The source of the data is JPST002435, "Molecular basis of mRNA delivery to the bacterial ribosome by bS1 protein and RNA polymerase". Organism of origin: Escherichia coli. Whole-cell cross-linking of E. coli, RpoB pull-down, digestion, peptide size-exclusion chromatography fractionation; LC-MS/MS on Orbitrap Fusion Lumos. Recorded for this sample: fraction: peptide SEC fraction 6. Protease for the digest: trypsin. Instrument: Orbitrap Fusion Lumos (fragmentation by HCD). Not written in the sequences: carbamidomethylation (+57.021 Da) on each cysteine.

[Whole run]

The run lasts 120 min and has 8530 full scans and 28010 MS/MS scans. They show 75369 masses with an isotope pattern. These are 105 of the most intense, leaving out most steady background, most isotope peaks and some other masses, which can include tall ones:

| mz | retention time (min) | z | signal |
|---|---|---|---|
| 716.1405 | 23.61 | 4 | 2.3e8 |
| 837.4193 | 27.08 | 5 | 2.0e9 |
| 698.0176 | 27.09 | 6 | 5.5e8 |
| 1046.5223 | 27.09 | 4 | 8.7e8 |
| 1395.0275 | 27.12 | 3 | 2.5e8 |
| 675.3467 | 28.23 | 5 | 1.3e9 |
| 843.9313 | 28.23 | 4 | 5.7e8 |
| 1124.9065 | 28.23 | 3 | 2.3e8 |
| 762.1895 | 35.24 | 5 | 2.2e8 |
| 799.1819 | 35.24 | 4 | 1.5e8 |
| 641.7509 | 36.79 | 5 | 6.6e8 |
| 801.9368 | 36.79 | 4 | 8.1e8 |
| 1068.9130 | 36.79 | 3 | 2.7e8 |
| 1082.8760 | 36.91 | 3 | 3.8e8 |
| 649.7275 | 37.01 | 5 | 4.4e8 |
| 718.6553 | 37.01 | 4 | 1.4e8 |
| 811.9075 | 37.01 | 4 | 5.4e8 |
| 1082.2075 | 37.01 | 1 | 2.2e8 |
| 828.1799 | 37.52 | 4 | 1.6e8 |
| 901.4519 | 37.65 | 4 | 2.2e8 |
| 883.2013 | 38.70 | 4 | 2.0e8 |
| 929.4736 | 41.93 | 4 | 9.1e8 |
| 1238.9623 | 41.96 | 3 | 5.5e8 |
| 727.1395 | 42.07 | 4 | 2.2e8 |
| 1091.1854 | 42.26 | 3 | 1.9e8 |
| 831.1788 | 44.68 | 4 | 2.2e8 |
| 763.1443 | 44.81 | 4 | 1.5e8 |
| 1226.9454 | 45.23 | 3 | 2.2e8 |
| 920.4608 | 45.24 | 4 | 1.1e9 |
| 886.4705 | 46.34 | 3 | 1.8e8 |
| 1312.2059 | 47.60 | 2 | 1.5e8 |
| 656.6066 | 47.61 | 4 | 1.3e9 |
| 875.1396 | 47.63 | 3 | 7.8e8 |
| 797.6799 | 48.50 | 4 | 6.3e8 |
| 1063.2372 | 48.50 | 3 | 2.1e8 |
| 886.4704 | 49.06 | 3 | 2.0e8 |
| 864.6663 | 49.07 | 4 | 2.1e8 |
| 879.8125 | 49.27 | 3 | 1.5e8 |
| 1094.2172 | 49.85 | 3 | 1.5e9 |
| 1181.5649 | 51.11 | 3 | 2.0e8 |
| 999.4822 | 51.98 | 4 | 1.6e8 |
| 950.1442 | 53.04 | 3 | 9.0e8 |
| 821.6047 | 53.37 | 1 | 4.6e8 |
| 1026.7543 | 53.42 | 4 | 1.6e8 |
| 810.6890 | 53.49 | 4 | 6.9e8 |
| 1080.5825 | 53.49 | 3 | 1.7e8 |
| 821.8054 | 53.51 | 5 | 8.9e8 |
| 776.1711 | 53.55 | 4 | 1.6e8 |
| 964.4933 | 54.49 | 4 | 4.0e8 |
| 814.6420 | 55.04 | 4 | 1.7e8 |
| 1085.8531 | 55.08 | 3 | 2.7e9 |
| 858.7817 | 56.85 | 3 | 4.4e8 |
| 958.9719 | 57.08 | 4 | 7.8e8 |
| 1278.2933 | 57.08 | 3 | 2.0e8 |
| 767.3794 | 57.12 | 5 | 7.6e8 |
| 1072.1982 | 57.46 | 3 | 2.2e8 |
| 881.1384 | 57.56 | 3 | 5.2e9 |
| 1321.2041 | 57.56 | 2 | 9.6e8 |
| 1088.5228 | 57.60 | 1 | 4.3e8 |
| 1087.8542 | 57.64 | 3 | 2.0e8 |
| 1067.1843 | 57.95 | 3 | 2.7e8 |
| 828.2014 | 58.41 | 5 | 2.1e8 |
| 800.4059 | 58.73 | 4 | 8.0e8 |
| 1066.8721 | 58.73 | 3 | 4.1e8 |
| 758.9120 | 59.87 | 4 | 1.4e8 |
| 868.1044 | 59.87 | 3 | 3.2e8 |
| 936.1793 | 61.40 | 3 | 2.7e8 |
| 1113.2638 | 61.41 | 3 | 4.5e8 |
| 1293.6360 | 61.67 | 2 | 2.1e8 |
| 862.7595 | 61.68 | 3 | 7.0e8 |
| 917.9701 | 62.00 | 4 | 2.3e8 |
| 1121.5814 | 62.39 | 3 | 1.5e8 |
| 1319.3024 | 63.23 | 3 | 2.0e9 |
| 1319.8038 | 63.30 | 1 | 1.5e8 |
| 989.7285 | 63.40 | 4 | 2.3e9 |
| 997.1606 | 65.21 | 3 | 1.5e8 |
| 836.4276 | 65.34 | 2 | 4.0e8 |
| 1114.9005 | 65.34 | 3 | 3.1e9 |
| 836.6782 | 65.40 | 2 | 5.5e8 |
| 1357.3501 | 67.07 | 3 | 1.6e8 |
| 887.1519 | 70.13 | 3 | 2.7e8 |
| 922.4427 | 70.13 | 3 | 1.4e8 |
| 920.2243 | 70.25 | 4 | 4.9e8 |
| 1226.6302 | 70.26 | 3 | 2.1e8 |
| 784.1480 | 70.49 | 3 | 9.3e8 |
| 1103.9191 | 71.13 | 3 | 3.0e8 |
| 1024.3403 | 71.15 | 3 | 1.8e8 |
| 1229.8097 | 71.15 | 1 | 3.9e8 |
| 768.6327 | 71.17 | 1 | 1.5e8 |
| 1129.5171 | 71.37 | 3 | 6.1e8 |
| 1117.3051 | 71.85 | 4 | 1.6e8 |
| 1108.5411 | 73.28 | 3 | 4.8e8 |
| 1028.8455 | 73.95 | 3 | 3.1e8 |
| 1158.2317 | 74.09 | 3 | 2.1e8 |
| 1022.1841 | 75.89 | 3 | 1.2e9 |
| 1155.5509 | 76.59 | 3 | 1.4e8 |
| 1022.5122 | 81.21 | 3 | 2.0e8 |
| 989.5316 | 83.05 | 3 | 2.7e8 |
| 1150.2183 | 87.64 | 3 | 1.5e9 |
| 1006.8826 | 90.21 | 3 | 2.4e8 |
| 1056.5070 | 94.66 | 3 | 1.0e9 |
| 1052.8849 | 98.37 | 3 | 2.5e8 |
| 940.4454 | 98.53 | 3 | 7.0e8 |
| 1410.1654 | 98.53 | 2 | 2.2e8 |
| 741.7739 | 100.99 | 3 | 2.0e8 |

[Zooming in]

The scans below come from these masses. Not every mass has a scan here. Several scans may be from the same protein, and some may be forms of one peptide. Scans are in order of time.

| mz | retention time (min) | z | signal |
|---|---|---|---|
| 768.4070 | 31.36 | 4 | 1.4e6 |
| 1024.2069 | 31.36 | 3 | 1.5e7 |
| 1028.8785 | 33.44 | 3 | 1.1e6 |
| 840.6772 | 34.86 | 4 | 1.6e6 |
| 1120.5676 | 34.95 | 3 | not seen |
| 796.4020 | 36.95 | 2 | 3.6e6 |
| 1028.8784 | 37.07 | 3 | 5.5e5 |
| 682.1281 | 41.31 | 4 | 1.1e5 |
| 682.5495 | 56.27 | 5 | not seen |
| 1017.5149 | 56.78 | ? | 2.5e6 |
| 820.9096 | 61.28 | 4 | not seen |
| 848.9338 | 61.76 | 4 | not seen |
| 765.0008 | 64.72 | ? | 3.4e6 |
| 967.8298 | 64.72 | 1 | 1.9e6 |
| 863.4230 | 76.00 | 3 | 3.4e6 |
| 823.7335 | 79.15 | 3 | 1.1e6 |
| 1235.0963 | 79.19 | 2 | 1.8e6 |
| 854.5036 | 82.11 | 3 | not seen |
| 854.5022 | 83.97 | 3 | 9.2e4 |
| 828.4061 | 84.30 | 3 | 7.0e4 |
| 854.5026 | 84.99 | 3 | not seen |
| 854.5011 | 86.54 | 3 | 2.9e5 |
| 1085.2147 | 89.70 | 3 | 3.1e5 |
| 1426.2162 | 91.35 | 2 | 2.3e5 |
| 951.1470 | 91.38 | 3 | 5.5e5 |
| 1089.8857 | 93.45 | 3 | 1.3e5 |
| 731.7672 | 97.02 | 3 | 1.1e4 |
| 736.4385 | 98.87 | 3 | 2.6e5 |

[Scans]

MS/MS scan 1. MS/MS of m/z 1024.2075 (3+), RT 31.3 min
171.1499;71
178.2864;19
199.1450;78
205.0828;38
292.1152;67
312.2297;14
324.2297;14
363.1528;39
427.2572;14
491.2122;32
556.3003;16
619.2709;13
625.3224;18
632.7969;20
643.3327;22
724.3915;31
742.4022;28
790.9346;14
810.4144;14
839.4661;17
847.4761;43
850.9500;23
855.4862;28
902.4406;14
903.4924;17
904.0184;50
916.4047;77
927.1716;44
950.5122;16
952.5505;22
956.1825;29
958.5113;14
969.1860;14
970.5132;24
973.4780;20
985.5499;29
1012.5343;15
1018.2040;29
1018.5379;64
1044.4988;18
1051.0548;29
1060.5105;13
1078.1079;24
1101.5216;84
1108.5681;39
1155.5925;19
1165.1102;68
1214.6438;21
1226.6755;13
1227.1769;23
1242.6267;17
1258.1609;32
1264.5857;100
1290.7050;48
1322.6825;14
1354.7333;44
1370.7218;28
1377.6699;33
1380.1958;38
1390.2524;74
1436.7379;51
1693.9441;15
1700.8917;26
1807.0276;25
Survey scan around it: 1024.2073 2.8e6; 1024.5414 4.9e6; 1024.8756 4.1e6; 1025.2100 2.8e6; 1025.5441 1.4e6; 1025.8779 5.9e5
Peak identities: y12 (1264.5857), y11 (1101.5216), b2 (199.1450), y9 (916.4047), b26++ (1390.2524), a2 (171.1499), y22++ (1165.1102), y3 (292.1152), parent-NH3+++ (1018.5379), y27++ (1436.7379), b17++ (904.0184), b24++ (1290.7050), b25++ (1354.7333), b16++ (847.4761), y21++ (1108.5681), y4 (363.1528), y26++ (1380.1958), y2 (205.0828), y13 (1377.6699), y5 (491.2122), y24++ (1258.1609), b7-H2O (724.3915), parent-H2O+++ (1018.2040), y20++ (1051.0548), b18++ (985.5499), b7 (742.4022), b8 (855.4862), b13 (1370.7218), y16 (1700.8917), b17 (1807.0276), b20++ (1078.1079), b9 (970.5132), b23++ iso1 (1227.1769), y16++ (850.9500), b6 (643.3327), y23++ (1214.6438), y12++ (632.7969), b11 (1155.5925), b6-H2O (625.3224), y10 (1044.4988), b12 (1242.6267), b5 (556.3003), b16 (1693.9441), b4 (427.2572), y25++ (1322.6825), b3 (312.2297), b15++ (790.9346), y18++ (958.5113), int. PLL (324.2297), y6 (619.2709), b23++ (1226.6755)
Proposed sequence: VVIDESVIDGQSKPLLIYGKPEAQQASGE (99%)
Protein: ATP-dependent Clp protease ATP-binding subunit ClpX (clpX, P0A6H3)

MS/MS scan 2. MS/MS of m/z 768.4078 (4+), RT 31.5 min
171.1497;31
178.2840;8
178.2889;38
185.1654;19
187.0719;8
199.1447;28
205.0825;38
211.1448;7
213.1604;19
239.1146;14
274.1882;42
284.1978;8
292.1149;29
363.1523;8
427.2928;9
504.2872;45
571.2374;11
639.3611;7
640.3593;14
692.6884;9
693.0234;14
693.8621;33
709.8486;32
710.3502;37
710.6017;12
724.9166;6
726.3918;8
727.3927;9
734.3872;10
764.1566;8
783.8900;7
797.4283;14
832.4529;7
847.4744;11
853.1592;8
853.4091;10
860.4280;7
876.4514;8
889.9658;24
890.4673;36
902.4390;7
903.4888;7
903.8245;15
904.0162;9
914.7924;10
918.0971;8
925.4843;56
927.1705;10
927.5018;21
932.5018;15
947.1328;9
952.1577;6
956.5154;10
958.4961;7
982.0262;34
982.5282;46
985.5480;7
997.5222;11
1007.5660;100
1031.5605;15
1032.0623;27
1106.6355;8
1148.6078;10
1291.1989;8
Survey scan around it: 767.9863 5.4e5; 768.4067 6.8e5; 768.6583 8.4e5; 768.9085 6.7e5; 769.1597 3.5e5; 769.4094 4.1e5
Same neutral mass as scan 1, in a different charge state and at about the same time. Shared peaks include that scan's b2, b16++, b17++, b18++, y2, y3 and y4.
Peak identities: y2 (205.0825), a2 (171.1497), y3 (292.1149), b2 (199.1447), b26+++ iso1 (927.5018), b25+++ iso1 (903.8245), b16++ (847.4744), b14++ (734.3872), b26+++ (927.1705), b17++ (904.0162), y4 (363.1523), parent-NH3++++ (764.1566), y2-H2O (187.0719), b18++ (985.5480), b25+++ (903.4888)
Proposed sequence: VVIDESVIDGQSKPLLIYGKPEAQQASGE (90%)
Protein: ATP-dependent Clp protease ATP-binding subunit ClpX (clpX, P0A6H3)

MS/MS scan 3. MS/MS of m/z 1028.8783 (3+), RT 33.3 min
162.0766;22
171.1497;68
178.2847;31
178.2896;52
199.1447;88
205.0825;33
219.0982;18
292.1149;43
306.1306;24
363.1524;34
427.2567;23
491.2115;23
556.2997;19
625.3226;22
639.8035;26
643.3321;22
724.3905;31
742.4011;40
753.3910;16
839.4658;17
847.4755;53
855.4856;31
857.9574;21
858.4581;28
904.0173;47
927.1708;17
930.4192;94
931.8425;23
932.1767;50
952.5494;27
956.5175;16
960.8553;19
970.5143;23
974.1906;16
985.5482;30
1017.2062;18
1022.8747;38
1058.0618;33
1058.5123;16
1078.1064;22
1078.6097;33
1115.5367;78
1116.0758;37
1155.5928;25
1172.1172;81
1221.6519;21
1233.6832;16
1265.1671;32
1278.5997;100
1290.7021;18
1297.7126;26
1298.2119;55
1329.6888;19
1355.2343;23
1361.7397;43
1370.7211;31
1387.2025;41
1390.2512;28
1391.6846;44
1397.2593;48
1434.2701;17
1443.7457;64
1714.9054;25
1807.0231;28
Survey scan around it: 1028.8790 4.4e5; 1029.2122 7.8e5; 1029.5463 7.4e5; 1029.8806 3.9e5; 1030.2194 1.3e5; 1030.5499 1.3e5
Compared with scan 2, the neutral mass is about 14.01 Da heavier. The peaks in common include scan 2's b2, b16++, b17++, b18++, y2, y3 and y4.
Peak identities: y12 (1278.5997), y9 (930.4192), b2 (199.1447), y22++ (1172.1172), y11 (1115.5367), a2 (171.1497), y27++ (1443.7457), b24++ iso1 (1298.2119), b16++ (847.4755), b26++ (1397.2593), b17++ (904.0173), y13 (1391.6846), y3 (292.1149), b25++ (1361.7397), y26++ (1387.2025), b7 (742.4011), parent-H2O+++ (1022.8747), y4 (363.1524), b20++ iso1 (1078.6097), y20++ (1058.0618), y2 (205.0825), y24++ (1265.1671), b8 (855.4856), b13 (1370.7211), b7-H2O (724.3905), b18++ (985.5482), b17 (1807.0231), y16++ iso1 (858.4581), b24++ (1297.7126), y12++ (639.8035), y16 (1714.9054), b11 (1155.5928), y5 (491.2115), b9 (970.5143), b4 (427.2567), b20++ (1078.1064), b6-H2O (625.3226), b6 (643.3321), y23++ (1221.6519), y16++ (857.9574), b5 (556.2997), y25++ (1329.6888), y18-H2O++ (956.5175), b23++ (1233.6832), y10 (1058.5123)
Proposed sequence: VVIDESVIDGQSKPLLIYGKPE(me)AQQASGE (85%); or another sequence or form (15%)
Protein: ATP-dependent Clp protease ATP-binding subunit ClpX (clpX, P0A6H3)

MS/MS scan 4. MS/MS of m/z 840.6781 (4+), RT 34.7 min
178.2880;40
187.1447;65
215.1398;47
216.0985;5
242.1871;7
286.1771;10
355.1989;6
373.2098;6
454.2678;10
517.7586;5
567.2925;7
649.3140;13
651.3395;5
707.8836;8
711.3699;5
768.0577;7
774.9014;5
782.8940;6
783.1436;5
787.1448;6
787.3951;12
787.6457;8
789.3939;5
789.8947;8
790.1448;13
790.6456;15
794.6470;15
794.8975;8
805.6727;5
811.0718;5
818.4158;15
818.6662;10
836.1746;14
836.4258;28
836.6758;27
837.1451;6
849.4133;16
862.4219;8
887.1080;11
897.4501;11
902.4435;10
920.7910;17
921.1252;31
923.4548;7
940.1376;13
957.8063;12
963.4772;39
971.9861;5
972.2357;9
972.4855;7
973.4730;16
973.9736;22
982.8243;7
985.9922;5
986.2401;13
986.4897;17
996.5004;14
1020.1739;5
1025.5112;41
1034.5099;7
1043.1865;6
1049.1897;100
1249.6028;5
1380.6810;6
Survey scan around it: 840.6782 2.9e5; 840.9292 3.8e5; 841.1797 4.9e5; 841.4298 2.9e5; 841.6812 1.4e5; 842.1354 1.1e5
Peak identities: y28+++ (1049.1897), a2 (187.1447), b2 (215.1398), y27+++ (1025.5112), y25+++ (963.4772), y24+++ iso1 (921.1252), parent-NH3++++ (836.4258), parent-NH3++++ iso1 (836.6758), y17++ iso1 (973.9736), y24+++ (920.7910), y17++ (973.4730), y22+++ (849.4133), y26+++ (996.5004), parent-H2O++++ (836.1746), y17+++ (649.3140), y28++++ iso1 (787.3951), y7 (897.4501), y23+++ (887.1080), b3 (286.1771), b5-H2O (454.2678), y28++++ iso2 (787.6457), b13++ (707.8836), y8 (1034.5099), y9++ (567.2925), y20+++ (768.0577), b4 (373.2098), b4-H2O (355.1989), y28++++ (787.1448), y24++ (1380.6810), b12++ (651.3395), y21+++ (811.0718), y8++ (517.7586), y6 (711.3699)
Proposed sequence: TLASVQTLDESRLPEGDVTVDVHWSSLNYK (99%)
Protein: Probable acrylyl-CoA reductase AcuI (acuI, P26646)

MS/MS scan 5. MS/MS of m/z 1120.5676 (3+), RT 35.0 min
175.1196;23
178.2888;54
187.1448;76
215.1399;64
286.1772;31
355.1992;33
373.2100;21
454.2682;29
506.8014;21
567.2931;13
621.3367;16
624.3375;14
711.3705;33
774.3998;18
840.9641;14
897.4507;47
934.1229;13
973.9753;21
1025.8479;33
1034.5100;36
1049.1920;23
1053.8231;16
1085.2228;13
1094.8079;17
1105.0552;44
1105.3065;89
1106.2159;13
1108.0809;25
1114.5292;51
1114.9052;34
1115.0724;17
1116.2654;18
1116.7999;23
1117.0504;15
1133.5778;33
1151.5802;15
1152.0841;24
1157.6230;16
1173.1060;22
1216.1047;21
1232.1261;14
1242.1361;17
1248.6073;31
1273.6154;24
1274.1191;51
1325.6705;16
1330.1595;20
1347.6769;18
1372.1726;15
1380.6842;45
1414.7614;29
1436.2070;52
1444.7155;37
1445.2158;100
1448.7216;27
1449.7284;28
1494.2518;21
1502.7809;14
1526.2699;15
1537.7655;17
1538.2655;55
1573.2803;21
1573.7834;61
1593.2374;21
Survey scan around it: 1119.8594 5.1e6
The same neutral mass as scan 4, at another charge and at about the same time. The peaks in common include scan 4's b3, b4, y6, y7, y8, y9++, y24++ and y28+++.
Peak identities: y25++ iso1 (1445.2158), a2 (187.1448), b2 (215.1399), y28++ iso1 (1573.7834), y27++ iso1 (1538.2655), y25-NH3++ (1436.2070), y22++ iso1 (1274.1191), y7 (897.4507), y24++ (1380.6842), b21-H2O++ (1105.0552), y25++ (1444.7155), y8 (1034.5100), y6 (711.3705), y9 (1133.5778), b4-H2O (355.1992), b3 (286.1772), y10 (1248.6073), b5-H2O (454.2682), b13 (1414.7614), y12 iso1 (1449.7284), y12 (1448.7216), y20++ iso1 (1152.0841), y22++ (1273.6154), y28+++ (1049.1920), y26++ (1494.2518), y28++ (1573.2803), b4 (373.2100), y21++ (1216.1047), y23++ (1330.1595), y13++ (774.3998), y11 (1347.6769), y27++ (1537.7655), y20++ (1151.5802), y24-NH3++ (1372.1726), y5 (624.3375), b23++ (1232.1261), y9++ (567.2931)
Proposed sequence: TLASVQTLDESRLPEGDVTVDVHWSSLNYK (99%)
Protein: Probable acrylyl-CoA reductase AcuI (acuI, P26646)

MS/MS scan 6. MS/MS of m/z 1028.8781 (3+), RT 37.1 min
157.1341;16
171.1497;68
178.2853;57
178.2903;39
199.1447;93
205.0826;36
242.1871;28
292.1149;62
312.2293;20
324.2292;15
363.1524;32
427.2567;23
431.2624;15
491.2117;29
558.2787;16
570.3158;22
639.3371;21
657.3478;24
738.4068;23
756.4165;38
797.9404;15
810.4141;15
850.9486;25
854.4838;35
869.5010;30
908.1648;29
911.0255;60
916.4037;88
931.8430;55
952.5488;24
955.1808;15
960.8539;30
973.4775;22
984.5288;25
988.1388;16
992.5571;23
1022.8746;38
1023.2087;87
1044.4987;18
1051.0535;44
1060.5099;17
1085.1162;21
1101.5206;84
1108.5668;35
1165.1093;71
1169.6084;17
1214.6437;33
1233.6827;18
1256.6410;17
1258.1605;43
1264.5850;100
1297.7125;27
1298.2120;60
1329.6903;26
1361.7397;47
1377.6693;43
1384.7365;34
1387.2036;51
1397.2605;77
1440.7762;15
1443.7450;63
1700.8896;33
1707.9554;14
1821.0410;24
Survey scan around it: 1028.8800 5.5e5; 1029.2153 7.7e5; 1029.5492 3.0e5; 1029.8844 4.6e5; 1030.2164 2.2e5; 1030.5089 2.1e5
Same precursor as scan 3, but 4 min later. A modification may sit on another residue here, which would move the fragments between the two sites. Recurring here: that scan's b26++, y2, y3, y4, y5, y25++, y26++ and y27++.
Peak identities: y12 (1264.5850), b2 (199.1447), y9 (916.4037), parent-NH3+++ (1023.2087), y11 (1101.5206), b26++ (1397.2605), y22++ (1165.1093), a2 (171.1497), y27++ (1443.7450), y3 (292.1149), b24++ iso1 (1298.2120), b17++ (911.0255), y26++ (1387.2036), b25++ (1361.7397), y20++ (1051.0535), y24++ (1258.1605), y13 (1377.6693), b7 (756.4165), parent-H2O+++ (1022.8746), y2 (205.0826), b16++ (854.4838), y21++ (1108.5668), b13 (1384.7365), y23++ (1214.6437), y16 (1700.8896), y4 (363.1524), b8 (869.5010), y5 (491.2117), b24++ (1297.7125), y25++ (1329.6903), b9 (984.5288), y16++ (850.9486), b6 (657.3478), b17 (1821.0410), b7-H2O (738.4068), b18++ (992.5571), b4 (427.2567), b5 (570.3158), b6-H2O (639.3371), b20++ (1085.1162), b3 (312.2293), b23++ (1233.6827), y10 (1044.4987), b12 (1256.6410), b11 (1169.6084), int. PLL (324.2292), b15++ (797.9404), b27++ (1440.7762), b16 (1707.9554)
Proposed sequence: VVIDE(me)SVIDGQSKPLLIYGKPEAQQASGE (90%)
Protein: ATP-dependent Clp protease ATP-binding subunit ClpX (clpX, P0A6H3)

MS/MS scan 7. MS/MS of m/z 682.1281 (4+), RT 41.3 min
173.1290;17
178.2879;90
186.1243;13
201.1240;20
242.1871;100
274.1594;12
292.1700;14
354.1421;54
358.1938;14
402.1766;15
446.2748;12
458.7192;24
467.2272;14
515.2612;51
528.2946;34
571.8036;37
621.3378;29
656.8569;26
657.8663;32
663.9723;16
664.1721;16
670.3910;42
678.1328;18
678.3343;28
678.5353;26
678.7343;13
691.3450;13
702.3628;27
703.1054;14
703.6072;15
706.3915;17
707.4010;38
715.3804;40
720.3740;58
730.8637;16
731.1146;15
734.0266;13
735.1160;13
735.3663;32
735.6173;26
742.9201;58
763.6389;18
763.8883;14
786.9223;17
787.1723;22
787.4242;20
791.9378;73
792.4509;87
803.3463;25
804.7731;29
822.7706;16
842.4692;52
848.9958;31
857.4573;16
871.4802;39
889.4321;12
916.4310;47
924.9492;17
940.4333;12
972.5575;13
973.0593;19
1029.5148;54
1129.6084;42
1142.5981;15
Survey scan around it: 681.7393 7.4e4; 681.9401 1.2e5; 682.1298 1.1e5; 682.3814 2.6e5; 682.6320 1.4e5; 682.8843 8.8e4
Peak identities: y2-H2O (242.1871), y15++ (792.4509), y14++ (742.9201), b9 (1029.5148), b9++ (515.2612), b8 (916.4310), y10 (1129.6084), y6 (715.3804), y13++ (707.4010), b10++ (571.8036), y12++ (657.8663), y16++ (848.9958), b11++ (621.3378), b12++ (656.8569), b7 (803.3463), b8++ (458.7192), b13++ (706.3915), b23+++ (822.7706), b7++ (402.1766), b10 (1142.5981), y6++ (358.1938), y3 (446.2748)
Proposed sequence: HHVENADLLIVAVGKPGFIPGDWIK (90%)
Protein: Bifunctional protein FolD (folD, P24186)

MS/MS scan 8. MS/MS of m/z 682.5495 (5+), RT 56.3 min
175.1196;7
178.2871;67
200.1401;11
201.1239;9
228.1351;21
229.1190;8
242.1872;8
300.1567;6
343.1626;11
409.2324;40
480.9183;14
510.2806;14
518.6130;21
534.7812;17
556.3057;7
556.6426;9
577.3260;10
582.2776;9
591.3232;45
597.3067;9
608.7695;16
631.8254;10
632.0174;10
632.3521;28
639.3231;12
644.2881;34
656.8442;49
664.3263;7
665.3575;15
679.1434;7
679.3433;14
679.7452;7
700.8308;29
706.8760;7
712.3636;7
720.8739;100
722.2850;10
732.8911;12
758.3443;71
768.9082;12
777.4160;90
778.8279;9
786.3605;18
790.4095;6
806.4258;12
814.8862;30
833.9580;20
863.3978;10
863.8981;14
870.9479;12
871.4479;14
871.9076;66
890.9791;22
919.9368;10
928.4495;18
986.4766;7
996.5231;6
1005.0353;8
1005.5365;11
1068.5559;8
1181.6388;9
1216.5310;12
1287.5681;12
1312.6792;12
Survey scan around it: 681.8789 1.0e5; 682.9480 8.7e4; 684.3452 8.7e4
Peak identities: b13++ (720.8739), b14++ (777.4160), y13++ (758.3443), y15++ (871.9076), b12++ (656.8442), b11++ (591.3232), y3 (409.2324), y11++ (644.2881), y14++ (814.8862), y12++ (700.8308), b16++ (890.9791), b14+++ (518.6130), int. LN (228.1351), b15++ (833.9580), y16++ (928.4495), y6 (786.3605), b10++ (534.7812), y10++ (608.7695), y4 (510.2806), parent-NH3^5 iso1 (679.3433), b13+++ (480.9183), y15-NH3++ iso1 (863.8981), y11 (1287.5681), y10 (1216.5310), b12 (1312.6792), b14-NH3++ (768.9082), y5 (639.3231), int. LN-CO (200.1401), b18++ iso1 (1005.5365), int. NLD (343.1626), b17+++ (632.0174), y16-NH3++ (919.9368), y15-NH3++ (863.3978), b15+++ iso1 (556.6426), b11 (1181.6388), int. SL (201.1239), b10 (1068.5559), int. LD (229.1190), b18++ (1005.0353), b15+++ (556.3057), y8 (986.4766), parent-NH3^5 (679.1434), y1 (175.1196), b13-NH3++ (712.3636), int. DLA (300.1567), b18-NH3++ (996.5231)
Proposed sequence: KSLIAGHMTEIMQLLNLDLADDSLM(ox)ETPHR (99%)
Protein: GTP cyclohydrolase 1 (folE, P0A6T7)

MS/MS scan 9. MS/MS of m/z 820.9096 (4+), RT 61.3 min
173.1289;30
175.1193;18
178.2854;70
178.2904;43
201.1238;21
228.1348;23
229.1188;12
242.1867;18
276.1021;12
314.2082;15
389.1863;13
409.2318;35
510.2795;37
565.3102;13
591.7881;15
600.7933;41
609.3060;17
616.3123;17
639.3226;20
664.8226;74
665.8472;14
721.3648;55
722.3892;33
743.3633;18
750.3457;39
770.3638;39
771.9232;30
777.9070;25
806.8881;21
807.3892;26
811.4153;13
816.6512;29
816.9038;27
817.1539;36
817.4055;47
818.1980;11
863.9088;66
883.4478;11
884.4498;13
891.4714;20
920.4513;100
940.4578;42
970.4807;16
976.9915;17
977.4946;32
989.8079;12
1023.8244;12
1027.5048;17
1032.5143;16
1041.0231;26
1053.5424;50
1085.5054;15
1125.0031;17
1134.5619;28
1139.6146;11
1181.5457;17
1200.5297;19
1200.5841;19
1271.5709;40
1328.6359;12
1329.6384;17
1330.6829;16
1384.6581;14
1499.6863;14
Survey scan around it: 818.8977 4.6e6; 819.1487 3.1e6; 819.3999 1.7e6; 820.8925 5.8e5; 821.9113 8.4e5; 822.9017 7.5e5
Relative to scan 8, this peptide measures about 128.10 Da lighter. The peaks in common include scan 8's y1, y3, y4 and y5. Moved by the same mass: that scan's b10 to 940.4578 (b9 here), b11 to 1053.5424 (b10 here).
Peak identities: y16++ (920.4513), b12++ (664.8226), y15++ (863.9088), b13++ (721.3648), b10 (1053.5424), parent-NH3++++ iso3 (817.4055), b9 (940.4578), b11++ (600.7933), y11 (1271.5709), y13++ (750.3457), y6 (770.3638), y4 (510.2795), parent-NH3++++ iso2 (817.1539), y3 (409.2318), y17++ iso1 (977.4946), a2 (173.1289), parent-NH3++++ (816.6512), parent-NH3++++ iso1 (816.9038), y14++ iso1 (807.3892), b14++ (777.9070), int. LN (228.1348), y14++ (806.8881), b2 (201.1238), b16++ (891.4714), y5 (639.3226), b11 (1200.5841), y10 (1200.5297), y19+++ (743.3633), y1 (175.1193), y27+++ (1027.5048), b12 iso1 (1329.6384), y17++ (976.9915), y8 (970.4807), y9 (1085.5054), b11-H2O++ (591.7881), b3 (314.2082), y13 (1499.6863), y12 (1384.6581), int. IM(ox)Q (389.1863), b8 (811.4153), y7 iso1 (884.4498), int. LD (229.1188), y26+++ (989.8079), b12 (1328.6359), int. M(ox)Q (276.1021), y7 (883.4478)
Proposed sequence: SLIAGHMTEIM(ox)QLLNLDLADDSLMETPHR (99%)
Protein: GTP cyclohydrolase 1 (folE, P0A6T7)

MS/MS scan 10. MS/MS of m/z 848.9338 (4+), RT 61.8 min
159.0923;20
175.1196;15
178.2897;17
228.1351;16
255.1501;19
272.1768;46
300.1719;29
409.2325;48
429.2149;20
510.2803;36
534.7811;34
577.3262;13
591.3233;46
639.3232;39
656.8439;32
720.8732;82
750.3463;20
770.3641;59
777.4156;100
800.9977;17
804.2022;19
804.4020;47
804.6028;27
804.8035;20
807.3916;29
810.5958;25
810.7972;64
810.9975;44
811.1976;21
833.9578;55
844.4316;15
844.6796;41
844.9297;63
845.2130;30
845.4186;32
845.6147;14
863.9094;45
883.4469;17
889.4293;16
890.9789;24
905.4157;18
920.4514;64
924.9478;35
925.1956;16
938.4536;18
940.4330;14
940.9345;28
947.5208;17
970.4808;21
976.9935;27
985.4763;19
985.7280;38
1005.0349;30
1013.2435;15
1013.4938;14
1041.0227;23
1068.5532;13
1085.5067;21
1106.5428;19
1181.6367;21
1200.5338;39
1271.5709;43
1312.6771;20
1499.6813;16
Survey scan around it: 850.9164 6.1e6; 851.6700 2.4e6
Against scan 8, the neutral mass is about 16.01 Da lighter. Shared peaks include that scan's b14++, b15++, b16++, b18++, y1, y3, y4 and y5. Shifted by that mass, divided by the ion's charge: that scan's y6 to 770.3641, y8 to 970.4808, y10 to 1200.5338, y11 to 1271.5709, y13++ to 750.3463.
Peak identities: b14++ (777.4156), b13++ (720.8732), y16++ (920.4514), parent-NH3++++ iso1 (844.9297), y6 (770.3641), b15++ (833.9578), y3 (409.2325), b11++ (591.3233), y15++ (863.9094), y11 (1271.5709), parent-NH3++++ (844.6796), y5 (639.3232), y10 (1200.5338), y4 (510.2803), b10++ (534.7811), b12++ (656.8439), b18++ (1005.0349), y17++ (976.9935), b16++ (890.9789), y18++ (1041.0227), y8 (970.4808), b11 (1181.6367), y9 (1085.5067), b12 (1312.6771), y13++ (750.3463), y19++ (1106.5428), b17++ (947.5208), y7 (883.4469), int. LN (228.1351), y13 (1499.6813), parent-H2O++++ (844.4316), y1 (175.1196), b10 (1068.5532)
Proposed sequence: KSLIAGHMTEIMQLLNLDLADDSLMETPHR (99%)
Protein: GTP cyclohydrolase 1 (folE, P0A6T7)

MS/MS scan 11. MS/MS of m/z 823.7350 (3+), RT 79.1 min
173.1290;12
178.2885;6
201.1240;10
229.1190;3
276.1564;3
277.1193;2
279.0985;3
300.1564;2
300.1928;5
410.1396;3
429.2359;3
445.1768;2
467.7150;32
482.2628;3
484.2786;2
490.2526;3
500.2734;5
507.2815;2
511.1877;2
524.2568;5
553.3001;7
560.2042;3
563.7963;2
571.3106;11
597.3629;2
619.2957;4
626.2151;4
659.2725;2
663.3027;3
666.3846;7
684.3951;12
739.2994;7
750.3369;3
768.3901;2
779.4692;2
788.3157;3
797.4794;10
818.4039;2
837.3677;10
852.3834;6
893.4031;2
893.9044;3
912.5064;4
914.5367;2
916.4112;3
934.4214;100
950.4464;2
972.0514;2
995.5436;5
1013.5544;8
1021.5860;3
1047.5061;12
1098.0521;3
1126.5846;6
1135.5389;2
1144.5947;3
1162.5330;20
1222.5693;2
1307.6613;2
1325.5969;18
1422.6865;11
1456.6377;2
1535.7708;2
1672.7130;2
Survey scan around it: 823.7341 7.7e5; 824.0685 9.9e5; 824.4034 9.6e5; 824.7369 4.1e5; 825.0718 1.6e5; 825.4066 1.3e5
Peak identities: y8 (934.4214), y8++ (467.7150), y10 (1162.5330), y11 (1325.5969), b7 (684.3951), a2 (173.1290), y9 (1047.5061), b13 (1422.6865), b6 (571.3106), b2 (201.1240), y7 (837.3677), b8 (797.4794), b10 (1013.5544), b6-H2O (553.3001), b7-H2O (666.3846), b11-H2O (1126.5846), b10-H2O (995.5436), b3 (300.1928), y9++ (524.2568), b5 (500.2734), y5 (619.2957), b9 (912.5064), int. PSMED (560.2042), y4 (490.2526), int. YD (279.0985), b5-H2O (482.2628), b4 (429.2359), y6 (750.3369), b11 (1144.5947), int. MYD (410.1396), y15++ iso1 (893.9044), int. VE (229.1190), y2 (276.1564), y11++ (663.3027), y8-H2O (916.4112), b8-H2O (779.4692), y14 (1672.7130), int. DTMY (511.1877), y12 (1456.6377), int. PSMEDV (659.2725), b14 (1535.7708), y15++ (893.4031), int. VEA (300.1564), int. PSME (445.1768), b12 (1307.6613)
Proposed sequence: SIVEAALLDTMYDLPSMEDVEK (99%)
Protein: ATP-dependent Clp protease ATP-binding subunit ClpX (clpX, P0A6H3)

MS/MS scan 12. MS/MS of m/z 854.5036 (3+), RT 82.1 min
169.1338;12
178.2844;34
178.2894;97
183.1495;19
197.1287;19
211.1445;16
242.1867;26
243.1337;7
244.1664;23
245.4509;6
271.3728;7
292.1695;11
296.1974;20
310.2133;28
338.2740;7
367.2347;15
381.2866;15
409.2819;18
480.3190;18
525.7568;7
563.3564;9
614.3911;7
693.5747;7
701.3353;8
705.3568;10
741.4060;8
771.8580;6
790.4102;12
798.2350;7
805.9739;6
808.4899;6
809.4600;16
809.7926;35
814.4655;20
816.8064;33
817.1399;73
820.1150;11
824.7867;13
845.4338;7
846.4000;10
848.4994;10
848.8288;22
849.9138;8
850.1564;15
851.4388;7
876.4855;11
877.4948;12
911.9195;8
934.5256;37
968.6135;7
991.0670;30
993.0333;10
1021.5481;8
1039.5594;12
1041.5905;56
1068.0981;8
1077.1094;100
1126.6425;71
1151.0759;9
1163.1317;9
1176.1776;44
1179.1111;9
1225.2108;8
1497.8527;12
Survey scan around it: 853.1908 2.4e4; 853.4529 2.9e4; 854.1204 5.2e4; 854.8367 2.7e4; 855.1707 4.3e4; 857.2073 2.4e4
Peak identities: y19++ (1077.1094), y22+++ iso1 (817.1399), y20++ (1126.6425), y18++ (1041.5905), y21++ (1176.1776), y16++ (934.5256), y22+++ (816.8064), y17++ (991.0670), b3 (310.2133), int. LK (242.1867), y2 (244.1664), parent-NH3+++ (848.8288), int. PVV (296.1974), int. PV (197.1287), a2 (183.1495), b4 (409.2819), b5 (480.3190), b2 (211.1445), a4 (381.2866), int. PVVA (367.2347), int. PV-CO (169.1338), y15++ (877.4948), y13 (1497.8527), parent-H2O+++ (848.4994), b6-H2O (563.3564), y19-H2O++ (1068.0981), y5 (614.3911), y8 (968.6135), y14++ (805.9739), b8 (808.4899)
Proposed sequence: LPVVATLNE(me)LSEEALIQILKEPK (90%)
Protein: ATP-dependent Clp protease ATP-binding subunit ClpX (clpX, P0A6H3)

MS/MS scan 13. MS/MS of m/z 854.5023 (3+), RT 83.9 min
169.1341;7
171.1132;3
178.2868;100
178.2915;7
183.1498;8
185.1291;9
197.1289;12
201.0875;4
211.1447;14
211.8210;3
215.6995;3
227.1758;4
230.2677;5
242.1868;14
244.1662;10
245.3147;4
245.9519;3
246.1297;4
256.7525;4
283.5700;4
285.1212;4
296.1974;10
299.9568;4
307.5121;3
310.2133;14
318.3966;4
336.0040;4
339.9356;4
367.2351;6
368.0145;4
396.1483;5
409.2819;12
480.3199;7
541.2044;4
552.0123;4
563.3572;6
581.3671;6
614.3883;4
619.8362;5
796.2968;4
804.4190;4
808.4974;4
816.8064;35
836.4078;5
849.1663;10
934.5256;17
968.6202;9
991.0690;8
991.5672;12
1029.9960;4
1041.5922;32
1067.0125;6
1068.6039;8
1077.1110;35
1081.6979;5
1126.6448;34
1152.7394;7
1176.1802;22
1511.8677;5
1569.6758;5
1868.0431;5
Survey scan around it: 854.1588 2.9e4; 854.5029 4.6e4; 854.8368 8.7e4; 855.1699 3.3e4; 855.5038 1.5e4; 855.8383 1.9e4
Peak identities: y19++ (1077.1110), y22+++ (816.8064), y20++ (1126.6448), y18++ (1041.5922), y21++ (1176.1802), y16++ (934.5256), b2 (211.1447), b3 (310.2133), int. LK (242.1868), y17++ iso1 (991.5672), b4 (409.2819), int. PV (197.1289), y2 (244.1662), int. PVV (296.1974), int. AL (185.1291), y8 (968.6202), y19-NH3++ (1068.6039), a2 (183.1498), y17++ (991.0690), y10 (1152.7394), b5 (480.3199), int. PV-CO (169.1341), b6-H2O (563.3572), b6 (581.3671), int. PVVA (367.2351), y9 (1081.6979), y13 (1511.8677), y16 (1868.0431), y5 (614.3883), int. EA (201.0875), b8 (808.4974), int. LI (227.1758), int. VA (171.1132)
Proposed sequence: LPVVATLNELSE(me)EALIQILKEPK (45%); or LPVVATLNELSEE(me)ALIQILKEPK (45%); or another sequence or form (10%)
The fragments leave the site open.
Protein: ATP-dependent Clp protease ATP-binding subunit ClpX (clpX, P0A6H3)

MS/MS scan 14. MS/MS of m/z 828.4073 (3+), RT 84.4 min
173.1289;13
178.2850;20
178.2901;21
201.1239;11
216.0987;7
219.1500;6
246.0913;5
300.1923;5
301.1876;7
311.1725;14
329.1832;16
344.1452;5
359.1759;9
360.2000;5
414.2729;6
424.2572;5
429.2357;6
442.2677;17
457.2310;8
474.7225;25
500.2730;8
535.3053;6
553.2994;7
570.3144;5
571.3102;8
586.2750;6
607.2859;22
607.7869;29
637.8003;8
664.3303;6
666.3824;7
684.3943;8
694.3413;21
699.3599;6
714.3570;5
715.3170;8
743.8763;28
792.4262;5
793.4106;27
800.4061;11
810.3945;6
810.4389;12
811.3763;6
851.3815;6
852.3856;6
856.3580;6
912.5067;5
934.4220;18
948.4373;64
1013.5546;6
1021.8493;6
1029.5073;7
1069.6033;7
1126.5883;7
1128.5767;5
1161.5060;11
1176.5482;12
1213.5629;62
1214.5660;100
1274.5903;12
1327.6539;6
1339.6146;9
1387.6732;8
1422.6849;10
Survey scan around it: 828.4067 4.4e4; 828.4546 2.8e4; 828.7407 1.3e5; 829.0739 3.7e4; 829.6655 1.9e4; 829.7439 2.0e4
Peak identities: y8 (948.4373), y8++ (474.7225), a2 (173.1289), y10 (1176.5482), b2 (201.1239), b13 (1422.6849), y11 (1339.6146), b5 (500.2730), b6 (571.3102), b7 (684.3943), b11-H2O (1126.5883), b6-H2O (553.2994), b7-H2O (666.3824), b4 (429.2357), y7 (851.3815), b10 (1013.5546), int. EDV (344.1452), b3 (300.1923), b9 (912.5067)
Proposed sequence: SIVEAALLDTMYDLPSMEDVE(me)K (35%); or SIVEAALLDTMYDLPSME(me)DVEK (35%); or SIVEAALLDTMYDLPSMED(me)VEK (15%); or another sequence or form (15%)
The fragments leave the site open.
Protein: ATP-dependent Clp protease ATP-binding subunit ClpX (clpX, P0A6H3)

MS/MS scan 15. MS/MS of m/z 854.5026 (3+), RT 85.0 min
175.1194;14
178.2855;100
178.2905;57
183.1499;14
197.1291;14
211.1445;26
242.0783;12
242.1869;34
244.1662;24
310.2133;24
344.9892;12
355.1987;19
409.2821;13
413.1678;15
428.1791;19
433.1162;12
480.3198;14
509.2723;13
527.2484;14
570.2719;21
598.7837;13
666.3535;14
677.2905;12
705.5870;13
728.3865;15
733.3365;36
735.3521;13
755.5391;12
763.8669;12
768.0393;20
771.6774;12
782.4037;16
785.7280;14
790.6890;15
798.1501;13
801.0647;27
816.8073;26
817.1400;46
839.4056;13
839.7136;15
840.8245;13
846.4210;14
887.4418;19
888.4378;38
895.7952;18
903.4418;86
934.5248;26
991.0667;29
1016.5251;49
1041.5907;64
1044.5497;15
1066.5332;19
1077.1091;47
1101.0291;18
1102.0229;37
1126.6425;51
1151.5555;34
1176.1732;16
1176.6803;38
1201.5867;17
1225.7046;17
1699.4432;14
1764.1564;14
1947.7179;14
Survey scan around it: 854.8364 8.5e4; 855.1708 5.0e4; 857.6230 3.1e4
Peak identities: y18++ (1041.5907), y20++ (1126.6425), y19++ (1077.1091), y22+++ iso1 (817.1400), y21++ iso1 (1176.6803), y17++ (991.0667), b2 (211.1445), y16++ (934.5248), y22+++ (816.8073), b3 (310.2133), y2 (244.1662), y3-H2O (355.1987), y21++ (1176.1732), b5 (480.3198), a2 (183.1499), b4 (409.2821)
Proposed sequence: LPVVATLNELSE(me)EALIQILKEPK (10%); or LPVVATLNELSEE(me)ALIQILKEPK (10%); or LPVVATLNE(me)LSEEALIQILKEPK (10%); or another sequence or form (70%)
The fragments leave the site open.
Protein: ATP-dependent Clp protease ATP-binding subunit ClpX (clpX, P0A6H3), if the peptide is right

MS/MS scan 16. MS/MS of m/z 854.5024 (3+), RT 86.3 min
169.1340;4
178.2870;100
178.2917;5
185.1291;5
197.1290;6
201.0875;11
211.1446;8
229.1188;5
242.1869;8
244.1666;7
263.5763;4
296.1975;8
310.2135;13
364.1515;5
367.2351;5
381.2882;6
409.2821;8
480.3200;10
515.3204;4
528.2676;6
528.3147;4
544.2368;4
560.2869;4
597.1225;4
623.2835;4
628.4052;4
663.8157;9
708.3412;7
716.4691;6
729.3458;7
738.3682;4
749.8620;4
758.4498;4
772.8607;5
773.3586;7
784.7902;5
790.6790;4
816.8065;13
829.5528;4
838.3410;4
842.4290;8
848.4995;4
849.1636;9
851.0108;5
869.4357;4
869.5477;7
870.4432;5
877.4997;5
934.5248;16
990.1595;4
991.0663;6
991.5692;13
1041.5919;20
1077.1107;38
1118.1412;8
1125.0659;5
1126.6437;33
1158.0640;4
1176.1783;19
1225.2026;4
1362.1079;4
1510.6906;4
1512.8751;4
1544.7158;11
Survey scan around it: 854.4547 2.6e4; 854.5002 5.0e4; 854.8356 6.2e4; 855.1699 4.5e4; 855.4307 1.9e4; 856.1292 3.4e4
Same precursor as scan 12, but 4 min later. A modification may sit on another residue here, which would move the fragments between the two sites. Shared peaks include that scan's y15++, y16++, y17++, y18++, y19++, y20++, y21++ and y22+++.
Peak identities: y19++ (1077.1107), y20++ (1126.6437), y18++ (1041.5919), y21++ (1176.1783), y16++ (934.5248), b3 (310.2135), y22+++ (816.8065), y17++ iso1 (991.5692), b5 (480.3200), int. PVV (296.1975), y20-NH3++ (1118.1412), b2 (211.1446), b4 (409.2821), y7 (869.5477), y2 (244.1666), a4 (381.2882), y17++ (991.0663), int. PVVA (367.2351), y15++ (877.4997), y5 (628.4052), y4 (515.3204), parent-H2O+++ (848.4995)
Proposed sequence: LPVVATLNELSEEALIQILKE(me)PK (75%); or LPVVATLNELSEEALIQILK(me)EPK (15%)
The fragments leave the site open.
Protein: ATP-dependent Clp protease ATP-binding subunit ClpX (clpX, P0A6H3)

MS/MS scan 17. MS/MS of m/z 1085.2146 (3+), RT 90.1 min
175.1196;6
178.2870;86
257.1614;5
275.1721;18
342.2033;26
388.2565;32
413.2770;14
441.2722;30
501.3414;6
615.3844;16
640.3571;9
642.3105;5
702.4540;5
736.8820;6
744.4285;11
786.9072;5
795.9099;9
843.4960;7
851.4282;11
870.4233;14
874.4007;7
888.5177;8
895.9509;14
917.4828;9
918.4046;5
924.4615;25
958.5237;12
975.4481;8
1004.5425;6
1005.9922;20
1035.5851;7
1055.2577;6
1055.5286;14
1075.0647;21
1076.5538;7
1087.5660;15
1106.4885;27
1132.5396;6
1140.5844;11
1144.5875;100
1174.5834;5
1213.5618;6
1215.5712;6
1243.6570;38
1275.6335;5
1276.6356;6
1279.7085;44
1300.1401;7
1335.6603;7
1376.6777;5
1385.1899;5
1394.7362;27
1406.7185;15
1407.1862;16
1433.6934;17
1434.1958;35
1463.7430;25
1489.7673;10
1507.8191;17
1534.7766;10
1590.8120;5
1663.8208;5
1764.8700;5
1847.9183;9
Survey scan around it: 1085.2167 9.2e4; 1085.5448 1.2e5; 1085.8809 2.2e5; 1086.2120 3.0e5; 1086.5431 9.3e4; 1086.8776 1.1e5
Peak identities: y10 (1144.5875), y11 (1243.6570), y3 (388.2565), b4 (441.2722), b3 (342.2033), y13 (1463.7430), y2 (275.1721), y26++ (1407.1862), y5 (615.3844), y9 (1087.5660), y12 (1406.7185), a4 (413.2770), y8 (958.5237), y6 (744.4285), y14 (1534.7766), b14 (1489.7673), b8 (917.4828), b18 (1847.9183), y7 (843.4960), y4 (501.3414), b12 iso1 (1276.6356), b13 (1376.6777), b12 (1275.6335), y2-H2O (257.1614), b15 (1590.8120), y15 (1663.8208), b11 (1174.5834), y16 (1764.8700)
Proposed sequence: LLDVPFTMADATTLTEAGYVGEDVENIIQK (99%)
Protein: ATP-dependent Clp protease ATP-binding subunit ClpX (clpX, P0A6H3)
Further peaks fit a co-eluting peptide: GINESDM(ox)VLMPDASTAVIDPFFADSTLIIR, charge 3, m/z 1085.55; its peaks: y1 (175.1196), y6 (702.4540), y8 (888.5177), b9 (975.4481), y9 (1035.5851), b10 (1106.4885), y11 (1279.7085), y12 (1394.7362), y13 (1507.8191)

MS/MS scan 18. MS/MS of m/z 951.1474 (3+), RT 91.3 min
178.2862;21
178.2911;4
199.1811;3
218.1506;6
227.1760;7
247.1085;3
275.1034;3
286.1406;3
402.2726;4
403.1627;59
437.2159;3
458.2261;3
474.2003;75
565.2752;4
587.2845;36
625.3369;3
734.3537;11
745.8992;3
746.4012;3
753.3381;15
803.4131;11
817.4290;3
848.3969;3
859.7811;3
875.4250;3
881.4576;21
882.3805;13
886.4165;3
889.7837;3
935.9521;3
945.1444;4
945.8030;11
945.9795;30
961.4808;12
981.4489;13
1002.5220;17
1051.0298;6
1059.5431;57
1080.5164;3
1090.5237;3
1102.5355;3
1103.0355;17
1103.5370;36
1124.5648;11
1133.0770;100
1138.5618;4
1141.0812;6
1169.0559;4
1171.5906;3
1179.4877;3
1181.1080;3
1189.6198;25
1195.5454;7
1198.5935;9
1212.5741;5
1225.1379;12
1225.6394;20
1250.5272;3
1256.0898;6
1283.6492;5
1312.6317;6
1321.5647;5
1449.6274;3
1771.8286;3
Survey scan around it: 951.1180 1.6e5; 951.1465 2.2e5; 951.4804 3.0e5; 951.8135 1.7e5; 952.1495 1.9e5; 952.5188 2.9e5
Peak identities: y20++ (1133.0770), b4 (474.2003), b3 (403.1627), y19++ (1059.5431), b5 (587.2845), y17++ (945.9795), y21++ (1189.6198), y16++ (881.4576), y22++ iso1 (1225.6394), y18++ (1002.5220), b8 (961.4808), y22++ (1225.1379), b6 (734.3537), y20-NH3++ (1124.5648), y14++ (803.4131), y19-NH3++ (1051.0298), y2 (218.1506), y4 (402.2726), parent-H2O+++ (945.1444), y13++ iso1 (746.4012), y23+++ (859.7811), b7 (848.3969), y13++ (745.8992), b2 (275.1034), y21-NH3++ (1181.1080), int. EGV (286.1406), a2 (247.1085), b9 (1090.5237)
Proposed sequence: (pyro)-QYQALFNLEGVDLEFRDEALDAIAK (99%)
Protein: ATP-dependent Clp protease ATP-binding subunit ClpX (clpX, P0A6H3)

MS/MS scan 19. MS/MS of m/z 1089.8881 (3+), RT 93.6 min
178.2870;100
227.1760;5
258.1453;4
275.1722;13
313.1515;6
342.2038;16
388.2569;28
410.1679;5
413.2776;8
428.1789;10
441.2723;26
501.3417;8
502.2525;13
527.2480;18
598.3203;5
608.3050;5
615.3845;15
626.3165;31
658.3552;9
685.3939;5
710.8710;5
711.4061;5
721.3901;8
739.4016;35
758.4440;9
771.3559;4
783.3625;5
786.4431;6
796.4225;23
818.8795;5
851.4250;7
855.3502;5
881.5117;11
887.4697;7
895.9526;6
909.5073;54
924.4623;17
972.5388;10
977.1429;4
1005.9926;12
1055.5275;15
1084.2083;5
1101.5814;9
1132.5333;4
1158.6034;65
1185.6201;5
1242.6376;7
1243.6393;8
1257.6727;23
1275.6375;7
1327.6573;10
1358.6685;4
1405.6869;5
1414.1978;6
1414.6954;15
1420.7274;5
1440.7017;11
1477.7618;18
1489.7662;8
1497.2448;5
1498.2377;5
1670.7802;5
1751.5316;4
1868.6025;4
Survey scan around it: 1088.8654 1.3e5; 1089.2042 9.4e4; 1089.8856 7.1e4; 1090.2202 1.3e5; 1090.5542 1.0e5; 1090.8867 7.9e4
Against scan 17, this peptide measures about 14.02 Da heavier. The peaks in common include scan 17's b3, b4, b12, b14, y2, y3, y4 and y5. Shifted by that mass: that scan's y6 to 758.4440, y8 to 972.5388, y9 to 1101.5814, y10 to 1158.6034, y11 to 1257.6727.
Peak identities: y10 (1158.6034), y3 (388.2569), b4 (441.2723), y11 (1257.6727), y13 (1477.7618), b3 (342.2038), y5 (615.3845), y26++ iso1 (1414.6954), y2 (275.1722), y8 (972.5388), y6 (758.4440), y9 (1101.5814), a4 (413.2776), b14 (1489.7662), y4 (501.3417), b12 (1275.6375), y26++ (1414.1978), b7 (786.4431), b6 (685.3939), y12 (1420.7274), parent-NH3+++ (1084.2083), y26-NH3++ (1405.6869), y12++ (710.8710), b2 (227.1760), b13-H2O (1358.6685), y2-NH3 (258.1453)
Proposed sequence: LLDVPFTMADATTLTEAGYVGEDVE(me)NIIQK (90%)
Protein: ATP-dependent Clp protease ATP-binding subunit ClpX (clpX, P0A6H3)

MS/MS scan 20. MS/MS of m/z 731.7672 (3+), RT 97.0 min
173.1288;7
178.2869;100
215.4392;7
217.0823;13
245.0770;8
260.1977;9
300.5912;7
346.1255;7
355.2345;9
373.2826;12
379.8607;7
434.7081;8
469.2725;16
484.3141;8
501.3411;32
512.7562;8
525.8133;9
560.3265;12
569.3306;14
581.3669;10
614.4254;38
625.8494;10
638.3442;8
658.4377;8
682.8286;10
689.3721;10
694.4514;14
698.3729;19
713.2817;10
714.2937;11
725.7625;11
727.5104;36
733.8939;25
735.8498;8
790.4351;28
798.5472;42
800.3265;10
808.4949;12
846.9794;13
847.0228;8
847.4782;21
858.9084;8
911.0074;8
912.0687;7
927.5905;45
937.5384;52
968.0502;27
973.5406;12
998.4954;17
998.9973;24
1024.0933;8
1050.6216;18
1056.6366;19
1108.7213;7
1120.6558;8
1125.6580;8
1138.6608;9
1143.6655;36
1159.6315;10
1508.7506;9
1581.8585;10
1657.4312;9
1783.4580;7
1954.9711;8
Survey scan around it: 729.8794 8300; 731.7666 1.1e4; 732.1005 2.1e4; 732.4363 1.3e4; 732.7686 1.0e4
Peak identities: b9 (937.5384), y8 (927.5905), y7 (798.5472), y5 (614.4254), y6 (727.5104), y10 (1143.6655), y4 (501.3411), y9 (1056.6366), b10 (1050.6216), b7 (694.4514), b8 (808.4949), y3 (373.2826), parent-H2O+++ (725.7625), b6 (581.3669), y2 (260.1977), int. LIQ (355.2345), y10-H2O (1125.6580), y4-NH3 (484.3141), int. SEE (346.1255)
Proposed sequence: LPVVATLNELSEEALIQILK (98%)
Protein: ATP-dependent Clp protease ATP-binding subunit ClpX (clpX, P0A6H3)

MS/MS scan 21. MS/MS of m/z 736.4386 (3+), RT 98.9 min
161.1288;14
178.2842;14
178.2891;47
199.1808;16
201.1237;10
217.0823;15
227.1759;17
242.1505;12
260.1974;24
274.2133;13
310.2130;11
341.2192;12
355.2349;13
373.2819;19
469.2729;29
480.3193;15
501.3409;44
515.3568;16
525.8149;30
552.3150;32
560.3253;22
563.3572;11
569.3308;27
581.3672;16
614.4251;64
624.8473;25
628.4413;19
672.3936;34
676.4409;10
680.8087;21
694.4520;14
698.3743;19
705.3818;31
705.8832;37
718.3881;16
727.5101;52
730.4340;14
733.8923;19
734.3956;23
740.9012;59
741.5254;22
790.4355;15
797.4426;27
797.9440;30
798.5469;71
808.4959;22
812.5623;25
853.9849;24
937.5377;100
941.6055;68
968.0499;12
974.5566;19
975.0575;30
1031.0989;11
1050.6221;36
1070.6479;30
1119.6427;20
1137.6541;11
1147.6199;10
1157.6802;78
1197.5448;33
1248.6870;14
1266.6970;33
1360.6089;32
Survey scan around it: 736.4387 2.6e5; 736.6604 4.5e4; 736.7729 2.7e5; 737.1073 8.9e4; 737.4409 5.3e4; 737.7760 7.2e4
Compared with scan 20, this peptide measures about 14.01 Da heavier. The peaks in common include that scan's b9, b10, y2, y3, y4, y5, y6 and y7. Moved by the same mass: scan 20's y8 to 941.6055, y9 to 1070.6479, y10 to 1157.6802.
Peak identities: b9 (937.5377), y10 (1157.6802), y7 (798.5469), y8 (941.6055), y5 (614.4251), y6 (727.5101), y4 (501.3409), b10 (1050.6221), b12 (1266.6970), y9 (1070.6479), y2 (260.1974), b8 (808.4959), b11-H2O (1119.6427), y3 (373.2819), int. LI (227.1759), int. LI-CO (199.1808), b6 (581.3672), b5 (480.3193), int. SE (217.0823), b7 (694.4520), b12-H2O (1248.6870), parent-H2O+++ (730.4340), int. LIQ (355.2349), int. IQ (242.1505), b11 (1137.6541), b3 (310.2130), b6-H2O (563.3572), b7-H2O (676.4409), int. LS (201.1237)
Proposed sequence: LPVVATLNELSEE(me)ALIQILK (60%); or PLVVATLNELSEE(me)ALIQILK (25%)
The peaks leave doubt about the order of one residue pair.
Protein: ATP-dependent Clp protease ATP-binding subunit ClpX (clpX, P0A6H3), if the peptide is right

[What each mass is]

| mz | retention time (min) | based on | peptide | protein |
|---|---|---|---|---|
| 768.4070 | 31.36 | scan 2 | VVIDESVIDGQSKPLLIYGKPEAQQASGE | clpX |
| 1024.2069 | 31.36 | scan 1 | VVIDESVIDGQSKPLLIYGKPEAQQASGE | clpX |
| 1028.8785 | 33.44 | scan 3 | VVIDESVIDGQSKPLLIYGKPE(me)AQQASGE | clpX |
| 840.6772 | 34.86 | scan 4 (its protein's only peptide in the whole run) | TLASVQTLDESRLPEGDVTVDVHWSSLNYK | acuI (rests on one peptide) |
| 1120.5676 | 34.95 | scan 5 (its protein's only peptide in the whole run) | TLASVQTLDESRLPEGDVTVDVHWSSLNYK | acuI (rests on one peptide) |
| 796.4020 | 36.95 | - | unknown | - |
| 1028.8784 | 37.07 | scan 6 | VVIDE(me)SVIDGQSKPLLIYGKPEAQQASGE | clpX |
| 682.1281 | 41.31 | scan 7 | HHVENADLLIVAVGKPGFIPGDWIK | folD |
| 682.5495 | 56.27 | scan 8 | KSLIAGHMTEIMQLLNLDLADDSLM(ox)ETPHR | folE |
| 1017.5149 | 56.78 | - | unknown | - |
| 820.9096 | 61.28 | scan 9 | SLIAGHMTEIM(ox)QLLNLDLADDSLMETPHR | folE |
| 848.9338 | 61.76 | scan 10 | KSLIAGHMTEIMQLLNLDLADDSLMETPHR | folE |
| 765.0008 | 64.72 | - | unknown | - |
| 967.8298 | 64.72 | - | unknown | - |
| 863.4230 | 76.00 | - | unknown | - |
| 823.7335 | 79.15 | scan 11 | SIVEAALLDTMYDLPSMEDVEK | clpX |
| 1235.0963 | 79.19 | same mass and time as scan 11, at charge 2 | SIVEAALLDTMYDLPSMEDVEK | clpX |
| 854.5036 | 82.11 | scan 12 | LPVVATLNE(me)LSEEALIQILKEPK | clpX |
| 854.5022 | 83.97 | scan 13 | LPVVATLNELSE(me)EALIQILKEPK (site uncertain) | clpX |
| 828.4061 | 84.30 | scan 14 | SIVEAALLDTMYDLPSMEDVE(me)K (site uncertain) | clpX |
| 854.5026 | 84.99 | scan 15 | LPVVATLNELSE(me)EALIQILKEPK (only a guess) | clpX, if the peptide is right |
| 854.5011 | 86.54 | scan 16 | LPVVATLNELSEEALIQILKE(me)PK (site uncertain) | clpX |
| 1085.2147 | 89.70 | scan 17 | LLDVPFTMADATTLTEAGYVGEDVENIIQK | clpX |
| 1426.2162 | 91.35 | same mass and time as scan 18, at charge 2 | (pyro)-QYQALFNLEGVDLEFRDEALDAIAK | clpX |
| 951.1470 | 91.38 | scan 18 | (pyro)-QYQALFNLEGVDLEFRDEALDAIAK | clpX |
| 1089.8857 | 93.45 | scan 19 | LLDVPFTMADATTLTEAGYVGEDVE(me)NIIQK | clpX |
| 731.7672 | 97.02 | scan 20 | LPVVATLNELSEEALIQILK | clpX |
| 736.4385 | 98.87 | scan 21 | LPVVATLNELSEE(me)ALIQILK (uncertain) | clpX, if the peptide is right |

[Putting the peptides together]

- Scans 1, 2, 3, 6, 11, 12, 13, 14, 16, 17, 18, 19 and 20: 6 peptides of ATP-dependent Clp protease ATP-binding subunit ClpX (clpX, P0A6H3). These scans cover residues 135-164, 308-330, 336-360 and 374-424 of its 424 residues. Scans 15 and 21 may belong here too.
- Scans 8, 9 and 10: 2 peptides of GTP cyclohydrolase 1 (folE, P0A6T7). These scans cover residues 37-66 of its 222 residues.